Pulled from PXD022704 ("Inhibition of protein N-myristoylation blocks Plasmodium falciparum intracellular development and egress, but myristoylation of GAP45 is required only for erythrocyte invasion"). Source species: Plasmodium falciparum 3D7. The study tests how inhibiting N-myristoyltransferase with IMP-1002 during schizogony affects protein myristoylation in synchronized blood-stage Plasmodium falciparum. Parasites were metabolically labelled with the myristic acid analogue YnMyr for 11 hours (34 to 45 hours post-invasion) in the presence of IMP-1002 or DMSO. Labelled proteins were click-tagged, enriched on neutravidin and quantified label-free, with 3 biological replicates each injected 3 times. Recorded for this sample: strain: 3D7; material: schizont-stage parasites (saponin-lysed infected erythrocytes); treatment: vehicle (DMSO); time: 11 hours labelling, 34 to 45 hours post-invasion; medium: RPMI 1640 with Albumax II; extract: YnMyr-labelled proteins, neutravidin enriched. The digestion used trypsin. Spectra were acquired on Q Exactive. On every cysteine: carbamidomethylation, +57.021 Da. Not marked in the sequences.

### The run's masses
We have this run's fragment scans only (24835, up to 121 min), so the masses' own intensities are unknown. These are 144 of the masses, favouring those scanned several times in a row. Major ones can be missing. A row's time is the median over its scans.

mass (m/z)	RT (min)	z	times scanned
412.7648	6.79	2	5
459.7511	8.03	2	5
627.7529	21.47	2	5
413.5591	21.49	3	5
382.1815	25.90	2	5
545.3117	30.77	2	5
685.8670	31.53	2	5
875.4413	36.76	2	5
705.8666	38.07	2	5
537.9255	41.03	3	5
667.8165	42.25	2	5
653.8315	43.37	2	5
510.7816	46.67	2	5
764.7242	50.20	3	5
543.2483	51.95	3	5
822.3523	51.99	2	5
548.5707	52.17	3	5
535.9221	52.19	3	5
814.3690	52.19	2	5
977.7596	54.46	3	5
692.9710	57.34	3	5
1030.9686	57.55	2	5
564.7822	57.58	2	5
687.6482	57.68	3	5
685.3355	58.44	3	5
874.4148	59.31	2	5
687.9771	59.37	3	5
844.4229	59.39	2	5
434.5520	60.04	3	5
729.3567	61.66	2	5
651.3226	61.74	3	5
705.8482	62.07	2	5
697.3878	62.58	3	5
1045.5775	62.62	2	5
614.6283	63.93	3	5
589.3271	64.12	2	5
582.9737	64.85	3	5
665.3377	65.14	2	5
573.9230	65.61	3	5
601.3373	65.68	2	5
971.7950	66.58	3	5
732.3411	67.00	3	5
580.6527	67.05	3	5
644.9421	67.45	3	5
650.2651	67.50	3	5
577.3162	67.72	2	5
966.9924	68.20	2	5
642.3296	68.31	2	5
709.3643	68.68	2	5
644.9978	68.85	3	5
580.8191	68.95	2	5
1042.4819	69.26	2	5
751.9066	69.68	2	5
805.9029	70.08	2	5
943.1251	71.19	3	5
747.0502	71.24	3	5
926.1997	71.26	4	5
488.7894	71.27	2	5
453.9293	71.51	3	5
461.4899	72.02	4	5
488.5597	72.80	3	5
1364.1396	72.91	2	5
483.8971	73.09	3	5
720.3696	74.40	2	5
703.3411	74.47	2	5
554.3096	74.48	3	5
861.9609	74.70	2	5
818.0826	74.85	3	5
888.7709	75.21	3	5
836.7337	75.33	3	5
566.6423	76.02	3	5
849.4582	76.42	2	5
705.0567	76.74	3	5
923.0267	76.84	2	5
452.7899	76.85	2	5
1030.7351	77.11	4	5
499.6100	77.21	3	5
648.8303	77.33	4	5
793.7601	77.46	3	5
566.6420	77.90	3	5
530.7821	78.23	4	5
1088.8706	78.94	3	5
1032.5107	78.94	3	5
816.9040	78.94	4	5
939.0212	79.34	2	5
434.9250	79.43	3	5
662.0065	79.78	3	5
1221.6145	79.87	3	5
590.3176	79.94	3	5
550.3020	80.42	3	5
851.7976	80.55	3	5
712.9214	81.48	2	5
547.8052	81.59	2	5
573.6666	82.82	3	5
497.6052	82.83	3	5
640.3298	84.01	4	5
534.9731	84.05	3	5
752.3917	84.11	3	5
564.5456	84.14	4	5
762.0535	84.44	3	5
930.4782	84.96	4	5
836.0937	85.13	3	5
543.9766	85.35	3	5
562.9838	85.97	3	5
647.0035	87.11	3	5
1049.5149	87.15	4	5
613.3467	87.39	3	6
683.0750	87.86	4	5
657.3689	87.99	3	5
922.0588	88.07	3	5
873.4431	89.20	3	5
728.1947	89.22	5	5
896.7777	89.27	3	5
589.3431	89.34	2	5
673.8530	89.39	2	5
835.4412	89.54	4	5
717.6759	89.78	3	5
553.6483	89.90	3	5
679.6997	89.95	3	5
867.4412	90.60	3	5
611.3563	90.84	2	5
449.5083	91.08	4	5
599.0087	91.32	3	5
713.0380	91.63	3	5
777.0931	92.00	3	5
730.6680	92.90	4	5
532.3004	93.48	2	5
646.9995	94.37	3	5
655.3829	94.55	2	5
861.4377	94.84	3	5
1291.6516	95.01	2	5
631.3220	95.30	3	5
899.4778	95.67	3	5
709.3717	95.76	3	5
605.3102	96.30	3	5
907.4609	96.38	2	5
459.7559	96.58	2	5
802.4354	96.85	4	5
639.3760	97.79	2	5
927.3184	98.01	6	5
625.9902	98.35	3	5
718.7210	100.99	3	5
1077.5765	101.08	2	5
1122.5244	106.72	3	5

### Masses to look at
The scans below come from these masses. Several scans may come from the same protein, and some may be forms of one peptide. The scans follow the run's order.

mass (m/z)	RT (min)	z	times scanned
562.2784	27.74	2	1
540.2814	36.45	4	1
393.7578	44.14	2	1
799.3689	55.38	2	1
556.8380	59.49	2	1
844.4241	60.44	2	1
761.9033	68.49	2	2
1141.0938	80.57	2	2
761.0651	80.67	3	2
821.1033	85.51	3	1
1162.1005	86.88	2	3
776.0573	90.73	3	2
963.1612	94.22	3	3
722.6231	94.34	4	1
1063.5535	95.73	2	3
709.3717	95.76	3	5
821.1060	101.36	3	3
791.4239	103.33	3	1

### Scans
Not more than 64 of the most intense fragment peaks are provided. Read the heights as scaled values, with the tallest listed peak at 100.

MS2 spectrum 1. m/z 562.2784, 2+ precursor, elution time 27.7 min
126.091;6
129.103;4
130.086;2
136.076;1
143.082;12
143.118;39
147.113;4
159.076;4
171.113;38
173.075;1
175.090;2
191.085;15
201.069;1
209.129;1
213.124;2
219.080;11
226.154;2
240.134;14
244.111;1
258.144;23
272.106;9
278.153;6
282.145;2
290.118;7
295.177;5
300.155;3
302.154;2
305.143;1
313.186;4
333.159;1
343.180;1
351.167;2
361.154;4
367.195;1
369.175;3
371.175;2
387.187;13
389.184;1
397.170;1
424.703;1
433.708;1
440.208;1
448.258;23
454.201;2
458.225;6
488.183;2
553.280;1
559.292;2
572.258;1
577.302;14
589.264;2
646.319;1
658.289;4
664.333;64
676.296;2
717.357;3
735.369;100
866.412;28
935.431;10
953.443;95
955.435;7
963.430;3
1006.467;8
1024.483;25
Proposed peptide: VASMASEK(+42.01)MK
Confidence: very likely, 90%
Protein: Ovalbumin (SERPINB14, P01012, Gallus gallus), a common contaminant
Annotated peaks:
  147.113 y1
  278.153 y2
  448.258 y3
  577.302 y4
  664.333 y5
  735.369 y6
  866.412 y7
  433.708 y7^2
  953.443 y8
  1024.483 y9
  171.113 b2
  258.144 b3
  389.184 b4
  676.296 b7
  129.103 y1-H2O
  130.086 y1-NH3
  559.292 y4-H2O
  646.319 y5-H2O
  717.357 y6-H2O
  424.703 y7-H2O^2
  935.431 y8-H2O
  1006.467 y9-H2O
  240.134 b3-H2O
  371.175 b4-H2O
  658.289 b7-H2O
  143.118 a2
  159.076 int(AS)
  191.085 int(SM-CO)
  201.069 int(SM-H2O)
  219.080 int(SM)
  272.106 int(ASM-H2O)
  282.145 int(EK(+42.01)-H2O)
  290.118 int(ASM)
  300.155 int(EK(+42.01))
  302.154 int(K(+42.01)M)
  361.154 int(ASMA)
  369.175 int(SEK(+42.01)-H2O)
  387.187 int(SEK(+42.01))
  458.225 int(ASEK(+42.01))
  126.091 immonium K(ac)-NH3

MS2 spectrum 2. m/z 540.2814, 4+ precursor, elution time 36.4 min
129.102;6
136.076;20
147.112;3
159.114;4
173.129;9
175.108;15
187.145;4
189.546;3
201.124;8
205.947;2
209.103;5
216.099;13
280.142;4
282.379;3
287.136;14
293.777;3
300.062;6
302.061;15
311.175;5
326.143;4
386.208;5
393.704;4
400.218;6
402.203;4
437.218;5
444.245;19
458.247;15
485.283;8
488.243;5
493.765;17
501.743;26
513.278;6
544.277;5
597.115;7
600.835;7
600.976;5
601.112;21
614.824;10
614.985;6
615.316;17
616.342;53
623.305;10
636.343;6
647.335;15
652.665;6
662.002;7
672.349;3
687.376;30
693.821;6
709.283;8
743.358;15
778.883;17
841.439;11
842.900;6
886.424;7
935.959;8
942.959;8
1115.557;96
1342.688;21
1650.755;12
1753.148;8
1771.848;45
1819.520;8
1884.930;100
Proposed peptide: ISQAVHAAHAEINEAGREVVG
Confidence: near certain, 99%
Protein: Ovalbumin (SERPINB14, P01012, Gallus gallus), a common contaminant
Annotated peaks:
  175.108 y2
  616.342 y6
  687.376 y7
  201.124 b2
  400.218 b4
  636.343 b6
  458.247 b9^2
  493.765 b10^2
  1115.557 b11
  614.824 b12^2
  1342.688 b13
  1884.930 b18
  942.959 b18^2
  662.002 b19^3
  513.278 y10-H2O^2
  311.175 b3-H2O
  173.129 a2
  209.103 int(HA)
  216.099 int(SQ)
  280.142 int(HAA)
  287.136 int(SQA)

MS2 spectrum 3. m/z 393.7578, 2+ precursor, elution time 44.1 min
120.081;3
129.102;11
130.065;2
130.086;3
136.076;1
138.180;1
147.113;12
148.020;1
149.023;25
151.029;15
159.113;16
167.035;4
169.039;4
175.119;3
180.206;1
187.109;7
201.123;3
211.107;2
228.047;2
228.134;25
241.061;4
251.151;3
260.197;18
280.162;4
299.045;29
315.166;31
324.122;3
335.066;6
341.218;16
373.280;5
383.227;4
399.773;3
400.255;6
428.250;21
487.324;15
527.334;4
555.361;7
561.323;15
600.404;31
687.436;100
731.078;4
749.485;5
Proposed peptide: VSLNIIK
Confidence: very likely, 90%
Protein: V-type proton ATPase subunit H (PF3D7_1306600, Q8IEP9)
Annotated peaks:
  147.113 y1
  260.197 y2
  373.280 y3
  487.324 y4
  600.404 y5
  687.436 y6
  187.109 b2
  129.102 y1-H2O
  130.086 y1-NH3
  159.113 a2
  201.123 int(SL)
  228.134 int(LN)
  315.166 int(SLN)
  341.218 int(LNI)
  428.250 int(SLNI)

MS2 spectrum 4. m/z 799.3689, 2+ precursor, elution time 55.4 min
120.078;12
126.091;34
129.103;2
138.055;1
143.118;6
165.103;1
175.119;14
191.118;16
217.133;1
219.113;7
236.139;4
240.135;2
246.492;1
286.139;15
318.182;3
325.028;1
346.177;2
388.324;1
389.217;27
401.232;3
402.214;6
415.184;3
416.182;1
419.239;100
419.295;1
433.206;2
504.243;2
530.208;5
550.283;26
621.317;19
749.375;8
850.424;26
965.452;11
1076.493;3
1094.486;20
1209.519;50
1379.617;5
Proposed peptide: AFK(+42.01)DEDTQAMPFR
Confidence: very likely, 90%
Protein: Ovalbumin (SERPINB14, P01012, Gallus gallus), a common contaminant
Annotated peaks:
  175.119 y1
  419.239 y3
  550.283 y4
  621.317 y5
  749.375 y6
  850.424 y7
  965.452 y8
  1094.486 y9
  1209.519 y10
  1379.617 y11
  219.113 b2
  389.217 b3
  504.243 b4
  401.232 y3-H2O
  402.214 y3-NH3
  1076.493 y9-H2O
  416.182 b7-H2O^2
  191.118 a2
  286.139 int(K(+42.01)D)
  318.182 int(FK(+42.01))
  415.184 int(K(+42.01)DE)
  433.206 int(FK(+42.01)D)
  530.208 int(K(+42.01)DED)
  120.078 immonium F
  126.091 immonium K(ac)-NH3
  143.118 immonium K(ac)

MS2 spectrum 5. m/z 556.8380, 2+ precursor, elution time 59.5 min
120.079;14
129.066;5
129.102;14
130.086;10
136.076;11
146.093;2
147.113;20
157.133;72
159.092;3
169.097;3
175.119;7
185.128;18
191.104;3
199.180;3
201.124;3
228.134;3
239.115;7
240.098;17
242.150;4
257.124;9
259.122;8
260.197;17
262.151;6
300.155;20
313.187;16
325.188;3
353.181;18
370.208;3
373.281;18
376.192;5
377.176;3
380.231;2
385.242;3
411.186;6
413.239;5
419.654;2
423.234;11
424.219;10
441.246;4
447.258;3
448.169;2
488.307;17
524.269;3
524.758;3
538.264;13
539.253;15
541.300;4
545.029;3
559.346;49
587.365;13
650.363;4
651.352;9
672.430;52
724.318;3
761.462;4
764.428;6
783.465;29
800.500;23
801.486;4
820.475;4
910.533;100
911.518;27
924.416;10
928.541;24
Proposed peptide: AIQQLADIIK
Confidence: near certain, 99%
Protein: V-type proton ATPase subunit H (PF3D7_1306600, Q8IEP9)
Annotated peaks:
  147.113 y1
  260.197 y2
  373.281 y3
  488.307 y4
  559.346 y5
  672.430 y6
  928.541 y8
  185.128 b2
  313.187 b3
  441.246 b4
  129.102 y1-H2O
  130.086 y1-NH3
  783.465 y7-NH3
  910.533 y8-H2O
  911.518 y8-NH3
  423.234 b4-H2O
  424.219 b4-NH3
  157.133 a2
  242.150 int(IQ)
  257.124 int(QQ)
  300.155 int(LAD)
  370.208 int(IQQ)
  413.239 int(LADI)

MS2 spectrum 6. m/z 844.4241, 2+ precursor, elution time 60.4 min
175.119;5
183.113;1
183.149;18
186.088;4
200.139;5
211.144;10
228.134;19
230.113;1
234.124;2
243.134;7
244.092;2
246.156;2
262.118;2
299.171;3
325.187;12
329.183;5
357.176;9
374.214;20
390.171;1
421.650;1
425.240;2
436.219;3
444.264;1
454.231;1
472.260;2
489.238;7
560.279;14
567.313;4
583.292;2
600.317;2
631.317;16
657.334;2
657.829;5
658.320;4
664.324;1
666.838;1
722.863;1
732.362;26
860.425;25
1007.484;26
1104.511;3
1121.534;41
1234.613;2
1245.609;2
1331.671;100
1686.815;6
Proposed peptide: GGLEPINFQTAADQAR
Confidence: near certain, 99%
Protein: Ovalbumin (SERPINB14, P01012, Gallus gallus), a common contaminant
Annotated peaks:
  175.119 y1
  246.156 y2
  374.214 y3
  489.238 y4
  560.279 y5
  631.317 y6
  732.362 y7
  860.425 y8
  1007.484 y9
  1121.534 y10
  1234.613 y11
  1331.671 y12
  228.134 b3
  357.176 b4
  454.231 b5
  567.313 b6
  1104.511 y10-NH3
  657.334 y12-H2O^2
  657.829 y12-NH3^2
  436.219 b5-H2O
  664.324 b7-NH3
  200.139 a3
  329.183 a4
  183.149 int(PI-CO)
  211.144 int(PI)
  230.113 int(QT)
  234.124 int(NF-CO)
  243.134 int(LE)
  244.092 int(DQ)
  262.118 int(NF)
  325.187 int(PIN)
  600.317 int(PINFQ)

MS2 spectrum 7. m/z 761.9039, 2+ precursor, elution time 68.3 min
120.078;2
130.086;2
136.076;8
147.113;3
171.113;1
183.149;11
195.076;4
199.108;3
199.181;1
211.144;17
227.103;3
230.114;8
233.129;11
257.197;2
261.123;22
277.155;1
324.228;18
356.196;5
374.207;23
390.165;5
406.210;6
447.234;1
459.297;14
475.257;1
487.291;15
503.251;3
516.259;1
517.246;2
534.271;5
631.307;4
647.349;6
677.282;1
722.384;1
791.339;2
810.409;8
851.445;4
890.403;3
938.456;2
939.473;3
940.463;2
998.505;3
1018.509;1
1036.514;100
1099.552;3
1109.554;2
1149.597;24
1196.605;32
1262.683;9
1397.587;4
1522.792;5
Proposed peptide: YPILPEYLQCVK
Confidence: near certain, 99%
Protein: Ovalbumin (SERPINB14, P01012, Gallus gallus), a common contaminant
Annotated peaks:
  147.113 y1
  406.210 y3
  534.271 y4
  647.349 y5
  810.409 y6
  1036.514 y8
  1149.597 y9
  1262.683 y10
  261.123 b2
  374.207 b3
  487.291 b4
  130.086 y1-NH3
  516.259 y4-H2O
  517.246 y4-NH3
  1018.509 y8-H2O
  356.196 b3-H2O
  233.129 a2
  459.297 a4
  1522.792 prec
  183.149 int(PI-CO)
  199.108 int(PE-CO)
  211.144 int(PI)
  227.103 int(PE)
  277.155 int(YL)
  324.228 int(PIL)
  390.165 int(PEY)
  503.251 int(LPEY)
  631.307 int(PEYLQ)
  791.339 int(PEYLQC)
  136.076 immonium Y

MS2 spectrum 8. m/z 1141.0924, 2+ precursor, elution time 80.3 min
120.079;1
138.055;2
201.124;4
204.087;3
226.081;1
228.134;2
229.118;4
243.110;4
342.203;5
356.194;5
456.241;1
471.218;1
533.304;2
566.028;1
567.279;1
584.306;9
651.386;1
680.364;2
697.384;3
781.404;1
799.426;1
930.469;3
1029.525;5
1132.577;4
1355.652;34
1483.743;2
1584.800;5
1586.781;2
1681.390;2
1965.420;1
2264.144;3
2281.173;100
Proposed peptide: DILNQITKPNDVYSFSLASR
Confidence: near certain, 99%
Protein: Ovalbumin (SERPINB14, P01012, Gallus gallus), a common contaminant
Annotated peaks:
  533.304 y5
  680.364 y6
  930.469 y8
  1029.525 y9
  1355.652 y12
  1483.743 y13
  1584.800 y14
  229.118 b2
  342.203 b3
  456.241 b4
  584.306 b5
  697.384 b6
  567.279 b5-NH3
  781.404 b7-NH3
  201.124 a2
  1132.577 prec-NH3^2
  2281.173 prec
  356.194 int(LNQ)
  120.079 immonium F

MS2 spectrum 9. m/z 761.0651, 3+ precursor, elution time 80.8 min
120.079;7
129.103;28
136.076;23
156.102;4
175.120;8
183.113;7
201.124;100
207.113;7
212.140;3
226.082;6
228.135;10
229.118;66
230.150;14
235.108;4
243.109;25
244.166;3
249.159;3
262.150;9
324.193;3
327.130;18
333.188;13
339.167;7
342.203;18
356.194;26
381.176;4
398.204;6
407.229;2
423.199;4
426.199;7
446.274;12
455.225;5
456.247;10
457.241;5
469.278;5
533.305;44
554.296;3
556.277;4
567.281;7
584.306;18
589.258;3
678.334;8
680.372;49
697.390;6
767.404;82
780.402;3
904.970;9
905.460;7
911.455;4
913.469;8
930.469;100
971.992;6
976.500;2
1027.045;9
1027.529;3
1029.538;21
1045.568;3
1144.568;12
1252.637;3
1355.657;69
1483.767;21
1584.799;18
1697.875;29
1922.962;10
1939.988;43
The same neutral mass as scan 8, at another charge and at about the same time. The peaks in common include that scan's b6, y5, y6, y8, y9, y12, y13 and y14.
Proposed peptide: DILNQITKPNDVYSFSLASR
Confidence: near certain, 99%
Protein: Ovalbumin (SERPINB14, P01012, Gallus gallus), a common contaminant
Annotated peaks:
  175.120 y1
  262.150 y2
  333.188 y3
  446.274 y4
  533.305 y5
  680.372 y6
  767.404 y7
  930.469 y8
  1029.538 y9
  1144.568 y10
  1355.657 y12
  678.334 y12^2
  1483.767 y13
  1584.799 y14
  1697.875 y15
  913.469 y16^2
  1939.988 y17
  1027.045 y18^2
  229.118 b2
  342.203 b3
  456.247 b4
  584.306 b5
  697.390 b6
  1252.637 b11
  904.970 y16-NH3^2
  1922.962 y17-NH3
  324.193 b3-H2O
  567.281 b5-NH3
  201.124 a2
  207.113 int(SF-CO)
  212.140 int(TK-H2O)
  228.135 int(LN)
  230.150 int(TK)
  235.108 int(SF)
  243.109 int(NQ)
  327.130 int(PND)
  356.194 int(LNQ)
  426.199 int(PNDV)
  455.225 int(KPND)
  457.241 int(NQIT)
  469.278 int(ILNQ)
  589.258 int(PNDVY)
  120.079 immonium F
  136.076 immonium Y

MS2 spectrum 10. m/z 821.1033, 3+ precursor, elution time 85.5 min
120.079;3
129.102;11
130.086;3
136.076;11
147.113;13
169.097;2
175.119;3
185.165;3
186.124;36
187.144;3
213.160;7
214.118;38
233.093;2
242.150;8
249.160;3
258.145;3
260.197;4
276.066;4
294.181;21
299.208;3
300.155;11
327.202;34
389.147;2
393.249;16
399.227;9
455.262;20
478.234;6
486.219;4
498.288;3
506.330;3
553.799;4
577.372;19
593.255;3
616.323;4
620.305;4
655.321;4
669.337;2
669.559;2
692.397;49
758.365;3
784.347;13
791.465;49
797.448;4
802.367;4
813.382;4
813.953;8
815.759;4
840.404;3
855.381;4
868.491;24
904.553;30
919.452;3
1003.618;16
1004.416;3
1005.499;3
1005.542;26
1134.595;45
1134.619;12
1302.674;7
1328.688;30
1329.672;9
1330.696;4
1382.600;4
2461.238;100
Proposed peptide: NVLQPSSVDSQTAMVLVN(+0.98)AIVFK
Confidence: near certain, 99%
Protein: Ovalbumin (SERPINB14, P01012, Gallus gallus), a common contaminant
Annotated peaks:
  147.113 y1
  294.181 y2
  393.249 y3
  506.330 y4
  577.372 y5
  692.397 y6
  791.465 y7
  904.553 y8
  1003.618 y9
  214.118 b2
  327.202 b3
  455.262 b4
  129.102 y1-H2O
  130.086 y1-NH3
  186.124 a2
  299.208 a3
  185.165 int(VL-CO)
  213.160 int(VL)
  242.150 int(LQ)
  300.155 int(N(+0.98)AI)
  486.219 int(PSSVD)
  120.079 immonium F

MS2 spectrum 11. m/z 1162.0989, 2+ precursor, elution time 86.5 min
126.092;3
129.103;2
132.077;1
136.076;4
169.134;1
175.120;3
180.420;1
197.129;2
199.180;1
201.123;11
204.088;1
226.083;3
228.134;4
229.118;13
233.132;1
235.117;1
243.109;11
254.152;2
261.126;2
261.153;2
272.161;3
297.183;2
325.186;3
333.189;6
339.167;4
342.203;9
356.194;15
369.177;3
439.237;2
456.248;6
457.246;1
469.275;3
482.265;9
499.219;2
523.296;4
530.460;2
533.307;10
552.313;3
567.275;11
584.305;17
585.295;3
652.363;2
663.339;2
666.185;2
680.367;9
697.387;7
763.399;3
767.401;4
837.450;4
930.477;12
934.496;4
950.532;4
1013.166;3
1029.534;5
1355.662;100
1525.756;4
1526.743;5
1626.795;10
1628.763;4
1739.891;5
Relative to scan 9, this peptide measures about 42.01 Da heavier. Recurring here: scan 9's y1, y3, y5, y6, y7, y8, y9 and y12. Shifted by that mass: scan 9's y13 to 1525.756, y14 to 1626.795, y15 to 1739.891.
Proposed peptide: DILNQITK(+42.01)PNDVYSFSLASR
Confidence: very likely, 90%
Protein: Ovalbumin (SERPINB14, P01012, Gallus gallus), a common contaminant
Annotated peaks:
  175.120 y1
  333.189 y3
  533.307 y5
  680.367 y6
  767.401 y7
  930.477 y8
  1029.534 y9
  1355.662 y12
  1525.756 y13
  763.399 y13^2
  1626.795 y14
  1739.891 y15
  934.496 y16^2
  229.118 b2
  342.203 b3
  456.248 b4
  584.305 b5
  697.387 b6
  663.339 y6-NH3
  567.275 b5-NH3
  950.532 b8-H2O
  201.123 a2
  228.134 int(LN)
  243.109 int(NQ)
  254.152 int(TK(+42.01)-H2O)
  272.161 int(TK(+42.01))
  356.194 int(LNQ)
  469.275 int(ILNQ)
  126.092 immonium K(ac)-NH3
  136.076 immonium Y

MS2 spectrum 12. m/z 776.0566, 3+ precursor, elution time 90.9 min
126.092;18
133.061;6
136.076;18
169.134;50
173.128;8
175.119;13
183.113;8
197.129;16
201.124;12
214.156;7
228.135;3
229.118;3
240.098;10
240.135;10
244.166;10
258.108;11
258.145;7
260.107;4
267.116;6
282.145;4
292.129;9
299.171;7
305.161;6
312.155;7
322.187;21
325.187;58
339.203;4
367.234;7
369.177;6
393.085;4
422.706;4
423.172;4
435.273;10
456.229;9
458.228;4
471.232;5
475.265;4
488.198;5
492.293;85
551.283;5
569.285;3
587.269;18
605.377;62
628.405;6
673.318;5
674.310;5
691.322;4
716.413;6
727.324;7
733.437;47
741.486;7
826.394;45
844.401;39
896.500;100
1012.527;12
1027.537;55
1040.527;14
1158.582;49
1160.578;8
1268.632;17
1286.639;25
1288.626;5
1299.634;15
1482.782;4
Proposed peptide: VTEQESK(+42.01)PVQMMYQIGLFR
Confidence: very likely, 90%
Protein: Ovalbumin (SERPINB14, P01012, Gallus gallus), a common contaminant
Annotated peaks:
  175.119 y1
  322.187 y2
  435.273 y3
  492.293 y4
  605.377 y5
  733.437 y6
  896.500 y7
  1027.537 y8
  1158.582 y9
  1286.639 y10
  201.124 b2
  458.228 b4
  587.269 b5
  844.401 b7
  422.706 b7^2
  471.232 b8^2
  1040.527 b9
  1299.634 b11
  305.161 y2-NH3
  475.265 y4-NH3
  716.413 y6-NH3
  183.113 b2-H2O
  312.155 b3-H2O
  826.394 b7-H2O
  173.128 a2
  1012.527 a9
  169.134 int(PV-CO)
  197.129 int(PV)
  228.135 int(VQ)
  240.098 int(EQ-H2O)
  240.135 int(SK(+42.01)-H2O)
  258.108 int(EQ)
  258.145 int(SK(+42.01))
  260.107 int(QM)
  292.129 int(YQ)
  299.171 int(QIG)
  325.187 int(PVQ)
  367.234 int(K(+42.01)PV)
  423.172 int(MYQ)
  456.229 int(PVQM)
  488.198 int(TEQE)
  126.092 immonium K(ac)-NH3
  136.076 immonium Y

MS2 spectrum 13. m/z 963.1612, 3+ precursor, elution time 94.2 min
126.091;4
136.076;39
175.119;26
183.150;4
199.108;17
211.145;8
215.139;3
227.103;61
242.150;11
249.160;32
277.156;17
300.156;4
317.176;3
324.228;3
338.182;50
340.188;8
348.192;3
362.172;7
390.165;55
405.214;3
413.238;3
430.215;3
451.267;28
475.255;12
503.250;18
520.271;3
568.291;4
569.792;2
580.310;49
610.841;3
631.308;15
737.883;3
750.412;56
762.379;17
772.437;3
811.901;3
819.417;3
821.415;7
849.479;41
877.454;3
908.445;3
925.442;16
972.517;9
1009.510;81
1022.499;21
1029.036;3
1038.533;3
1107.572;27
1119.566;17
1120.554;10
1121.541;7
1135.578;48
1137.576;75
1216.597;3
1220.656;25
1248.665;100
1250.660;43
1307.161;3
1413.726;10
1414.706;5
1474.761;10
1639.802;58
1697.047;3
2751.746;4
Proposed peptide: LYAEERYPILPEYLQCVK(+42.01)ELYR
Confidence: very likely, 90%
Protein: Ovalbumin (SERPINB14, P01012, Gallus gallus), a common contaminant
Annotated peaks:
  175.119 y1
  338.182 y2
  451.267 y3
  580.310 y4
  750.412 y5
  849.479 y6
  1009.510 y7
  1137.576 y8
  1250.660 y9
  1413.726 y10
  1639.802 y12
  277.156 b2
  348.192 b3
  762.379 b6
  925.442 b7
  1022.499 b8
  1135.578 b9
  568.291 b9^2
  1248.665 b10
  1474.761 b12
  737.883 b12^2
  819.417 b13^2
  1119.566 y8-H2O
  1120.554 y8-NH3
  811.901 y12-NH3^2
  249.160 a2
  183.150 int(PI-CO)
  199.108 int(PE-CO)
  211.145 int(PI)
  227.103 int(PE)
  242.150 int(LQ)
  300.156 int(K(+42.01)E)
  324.228 int(PIL)
  340.188 int(LPE)
  390.165 int(PEY)
  405.214 int(YLQ)
  413.238 int(K(+42.01)EL)
  430.215 int(CVK(+42.01))
  503.250 int(LPEY)
  631.308 int(PEYLQ)
  126.091 immonium K(ac)-NH3
  136.076 immonium Y

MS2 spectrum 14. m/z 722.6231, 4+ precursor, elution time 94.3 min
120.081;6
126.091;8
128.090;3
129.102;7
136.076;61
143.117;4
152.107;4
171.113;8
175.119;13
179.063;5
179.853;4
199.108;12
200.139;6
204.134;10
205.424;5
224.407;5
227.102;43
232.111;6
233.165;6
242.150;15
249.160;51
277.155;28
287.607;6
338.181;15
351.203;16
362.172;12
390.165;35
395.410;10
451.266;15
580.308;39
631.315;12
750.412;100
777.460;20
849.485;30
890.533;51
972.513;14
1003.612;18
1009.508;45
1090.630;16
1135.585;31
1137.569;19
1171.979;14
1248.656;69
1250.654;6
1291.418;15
Same neutral mass as scan 13, in a different charge state and at about the same time. Recurring here: that scan's y2, y3, y4, y5, y6, y7, y8 and y9.
Proposed peptide: LYAEERYPILPEYLQCVK(+42.01)ELYR
Confidence: very likely, 90%
Protein: Ovalbumin (SERPINB14, P01012, Gallus gallus), a common contaminant
Annotated peaks:
  175.119 y1
  338.181 y2
  451.266 y3
  580.308 y4
  750.412 y5
  849.485 y6
  1009.508 y7
  1137.569 y8
  1250.654 y9
  277.155 b2
  1135.585 b9
  1248.656 b10
  249.160 a2
  199.108 int(PE-CO)
  227.102 int(PE)
  242.150 int(LQ)
  390.165 int(PEY)
  126.091 immonium K(ac)-NH3
  136.076 immonium Y
  143.117 immonium K(ac)

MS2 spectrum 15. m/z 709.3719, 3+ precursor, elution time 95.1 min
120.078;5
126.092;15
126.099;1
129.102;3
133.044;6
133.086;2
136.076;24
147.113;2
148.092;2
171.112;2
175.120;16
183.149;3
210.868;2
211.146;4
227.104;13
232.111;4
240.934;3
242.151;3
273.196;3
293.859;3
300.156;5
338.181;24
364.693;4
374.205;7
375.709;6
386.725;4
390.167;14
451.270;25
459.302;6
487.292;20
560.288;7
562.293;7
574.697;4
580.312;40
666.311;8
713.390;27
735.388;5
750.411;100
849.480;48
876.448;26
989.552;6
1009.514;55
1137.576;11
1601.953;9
Relative to scan 13, the neutral mass is about 761.37 Da lighter. The peaks in common include scan 13's y1, y2, y3, y4, y5, y6, y7 and y8. Shifted by that mass: scan 13's b9 to 374.205 (b3 here), b10 to 487.292 (b4 here), b12 to 713.390 (b6 here).
Proposed peptide: YPILPEYLQCVK(+42.01)ELYR
Confidence: very likely, 90%
Protein: Ovalbumin (SERPINB14, P01012, Gallus gallus), a common contaminant
Annotated peaks:
  175.120 y1
  338.181 y2
  451.270 y3
  580.312 y4
  750.411 y5
  375.709 y5^2
  849.480 y6
  1009.514 y7
  1137.576 y8
  374.205 b3
  487.292 b4
  713.390 b6
  876.448 b7
  989.552 b8
  562.293 y4-H2O
  560.288 y8-H2O^2
  183.149 int(PI-CO)
  211.146 int(PI)
  227.104 int(PE)
  242.151 int(LQ)
  300.156 int(K(+42.01)E)
  390.167 int(PEY)
  126.092 immonium K(ac)-NH3
  133.044 immonium C(cam)
  136.076 immonium Y

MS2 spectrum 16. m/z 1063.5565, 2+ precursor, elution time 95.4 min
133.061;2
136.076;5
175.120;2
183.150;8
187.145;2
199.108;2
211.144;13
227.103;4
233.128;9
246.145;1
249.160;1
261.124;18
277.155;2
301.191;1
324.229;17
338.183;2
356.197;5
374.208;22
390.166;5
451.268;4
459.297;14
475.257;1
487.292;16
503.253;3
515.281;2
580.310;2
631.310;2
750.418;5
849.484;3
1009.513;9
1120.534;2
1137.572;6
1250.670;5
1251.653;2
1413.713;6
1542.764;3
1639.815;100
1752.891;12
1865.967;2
The same neutral mass as scan 15, in a different charge state and at about the same time. Recurring here: that scan's y1, y2, y3, y4, y5, y6, y7 and y8.
Proposed peptide: YPILPEYLQCVK(+42.01)ELYR
Confidence: very likely, 90%
Protein: Ovalbumin (SERPINB14, P01012, Gallus gallus), a common contaminant
Annotated peaks:
  175.120 y1
  338.183 y2
  451.268 y3
  580.310 y4
  750.418 y5
  849.484 y6
  1009.513 y7
  1137.572 y8
  1250.670 y9
  1413.713 y10
  1542.764 y11
  1639.815 y12
  1752.891 y13
  1865.967 y14
  261.124 b2
  374.208 b3
  487.292 b4
  356.197 b3-H2O
  233.128 a2
  459.297 a4
  183.150 int(PI-CO)
  199.108 int(PE-CO)
  211.144 int(PI)
  227.103 int(PE)
  249.160 int(YL-CO)
  277.155 int(YL)
  324.229 int(PIL)
  390.166 int(PEY)
  503.253 int(LPEY)
  631.310 int(PEYLQ)
  136.076 immonium Y

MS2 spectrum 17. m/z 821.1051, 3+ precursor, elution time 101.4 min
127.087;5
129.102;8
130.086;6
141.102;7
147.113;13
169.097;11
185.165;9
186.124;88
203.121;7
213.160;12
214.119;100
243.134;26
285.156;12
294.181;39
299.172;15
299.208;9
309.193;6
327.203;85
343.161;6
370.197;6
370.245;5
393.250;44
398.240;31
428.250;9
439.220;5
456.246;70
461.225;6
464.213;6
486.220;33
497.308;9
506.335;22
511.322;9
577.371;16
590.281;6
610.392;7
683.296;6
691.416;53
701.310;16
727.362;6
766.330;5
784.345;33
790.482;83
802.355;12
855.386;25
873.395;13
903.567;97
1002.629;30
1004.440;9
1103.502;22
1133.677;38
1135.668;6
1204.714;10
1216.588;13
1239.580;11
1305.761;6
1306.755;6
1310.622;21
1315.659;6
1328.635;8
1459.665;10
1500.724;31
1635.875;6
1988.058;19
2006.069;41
The same precursor as scan 10, but 16 min later. A modification may sit on another residue here, which would move the fragments between the two sites. The peaks in common include that scan's b2, b3, y1, y2, y3, y4 and y5.
Proposed peptide: NVLQ(+0.98)PSSVDSQTAMVLVNAIVFK
Confidence: near certain, 99%
Protein: Ovalbumin (SERPINB14, P01012, Gallus gallus), a common contaminant
Annotated peaks:
  147.113 y1
  294.181 y2
  393.250 y3
  506.335 y4
  577.371 y5
  691.416 y6
  790.482 y7
  903.567 y8
  1002.629 y9
  1133.677 y10
  1204.714 y11
  1305.761 y12
  1635.875 y15
  2006.069 y19
  214.119 b2
  327.203 b3
  456.246 b4
  727.362 b7
  1328.635 b13
  1459.665 b14
  129.102 y1-H2O
  130.086 y1-NH3
  1988.058 y19-H2O
  309.193 b3-H2O
  439.220 b4-NH3
  1239.580 b12-H2O
  1310.622 b13-H2O
  186.124 a2
  299.208 a3
  428.250 a4
  185.165 int(VL-CO)
  213.160 int(VL)
  243.134 int(LQ(+0.98))
  285.156 int(VNA)
  299.172 int(NAI)
  398.240 int(LVNA)
  486.220 int(PSSVD)
  1306.755 y12 iso1

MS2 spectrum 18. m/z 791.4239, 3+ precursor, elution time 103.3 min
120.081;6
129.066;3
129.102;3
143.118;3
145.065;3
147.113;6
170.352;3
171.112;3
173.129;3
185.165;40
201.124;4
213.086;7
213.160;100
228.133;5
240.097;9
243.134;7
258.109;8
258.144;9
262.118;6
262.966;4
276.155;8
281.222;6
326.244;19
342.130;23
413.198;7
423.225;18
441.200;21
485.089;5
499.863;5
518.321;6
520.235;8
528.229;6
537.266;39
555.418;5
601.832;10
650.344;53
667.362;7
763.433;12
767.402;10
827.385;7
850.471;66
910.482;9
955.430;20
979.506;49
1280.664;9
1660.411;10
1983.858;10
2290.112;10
Proposed peptide: VLLPDEVSGLEQLESIINFEK
Confidence: near certain, 99%
Protein: Ovalbumin (SERPINB14, P01012, Gallus gallus), a common contaminant
Annotated peaks:
  147.113 y1
  276.155 y2
  423.225 y3
  537.266 y4
  650.344 y5
  763.433 y6
  850.471 y7
  979.506 y8
  213.160 b2
  326.244 b3
  667.362 b6
  910.482 b9
  1280.664 b12
  129.102 y1-H2O
  258.144 y2-H2O
  520.235 y4-NH3
  601.832 y10-H2O^2
  185.165 a2
  143.118 int(GL-CO)
  171.112 int(GL)
  173.129 int(SI-CO)
  201.124 int(SI)
  213.086 int(PD)
  228.133 int(IN)
  240.097 int(EQ-H2O)
  243.134 int(LE)
  258.109 int(EQ)
  262.118 int(NF)
  342.130 int(PDE)
  441.200 int(PDEV)
  528.229 int(PDEVS)
  120.081 immonium F

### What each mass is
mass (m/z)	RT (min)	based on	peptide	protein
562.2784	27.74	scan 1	VASMASEK(+42.01)MK	SERPINB14 of Gallus gallus, a contaminant
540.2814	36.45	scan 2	ISQAVHAAHAEINEAGREVVG	SERPINB14 of Gallus gallus, a contaminant
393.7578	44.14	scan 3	VSLNIIK	V-type proton ATPase subunit H (Q8IEP9)
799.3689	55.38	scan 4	AFK(+42.01)DEDTQAMPFR	SERPINB14 of Gallus gallus, a contaminant
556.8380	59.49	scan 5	AIQQLADIIK	V-type proton ATPase subunit H (Q8IEP9)
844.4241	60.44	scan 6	GGLEPINFQTAADQAR	SERPINB14 of Gallus gallus, a contaminant
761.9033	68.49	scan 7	YPILPEYLQCVK	SERPINB14 of Gallus gallus, a contaminant
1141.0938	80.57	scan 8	DILNQITKPNDVYSFSLASR	SERPINB14 of Gallus gallus, a contaminant
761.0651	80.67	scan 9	DILNQITKPNDVYSFSLASR	SERPINB14 of Gallus gallus, a contaminant
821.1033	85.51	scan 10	NVLQPSSVDSQTAMVLVN(+0.98)AIVFK	SERPINB14 of Gallus gallus, a contaminant
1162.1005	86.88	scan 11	DILNQITK(+42.01)PNDVYSFSLASR	SERPINB14 of Gallus gallus, a contaminant
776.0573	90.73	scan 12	VTEQESK(+42.01)PVQMMYQIGLFR	SERPINB14 of Gallus gallus, a contaminant
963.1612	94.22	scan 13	LYAEERYPILPEYLQCVK(+42.01)ELYR	SERPINB14 of Gallus gallus, a contaminant
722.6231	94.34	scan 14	LYAEERYPILPEYLQCVK(+42.01)ELYR	SERPINB14 of Gallus gallus, a contaminant
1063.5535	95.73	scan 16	YPILPEYLQCVK(+42.01)ELYR	SERPINB14 of Gallus gallus, a contaminant
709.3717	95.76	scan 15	YPILPEYLQCVK(+42.01)ELYR	SERPINB14 of Gallus gallus, a contaminant
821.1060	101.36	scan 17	NVLQ(+0.98)PSSVDSQTAMVLVNAIVFK	SERPINB14 of Gallus gallus, a contaminant
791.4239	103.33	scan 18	VLLPDEVSGLEQLESIINFEK	SERPINB14 of Gallus gallus, a contaminant

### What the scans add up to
- Scans 1, 2, 4, 6, 7, 8, 9, 10, 11, 12, 13, 14, 15, 16, 17 and 18: 11 peptides of Ovalbumin (SERPINB14, P01012, Gallus gallus), a common contaminant. These scans cover residues 86-143, 160-182, 188-229, 244-264 and 324-344 of its 386 residues.
- Scans 3 and 5: 2 peptides of V-type proton ATPase subunit H (PF3D7_1306600, Q8IEP9). These scans cover residues 260-266 and 358-367 of its 455 residues.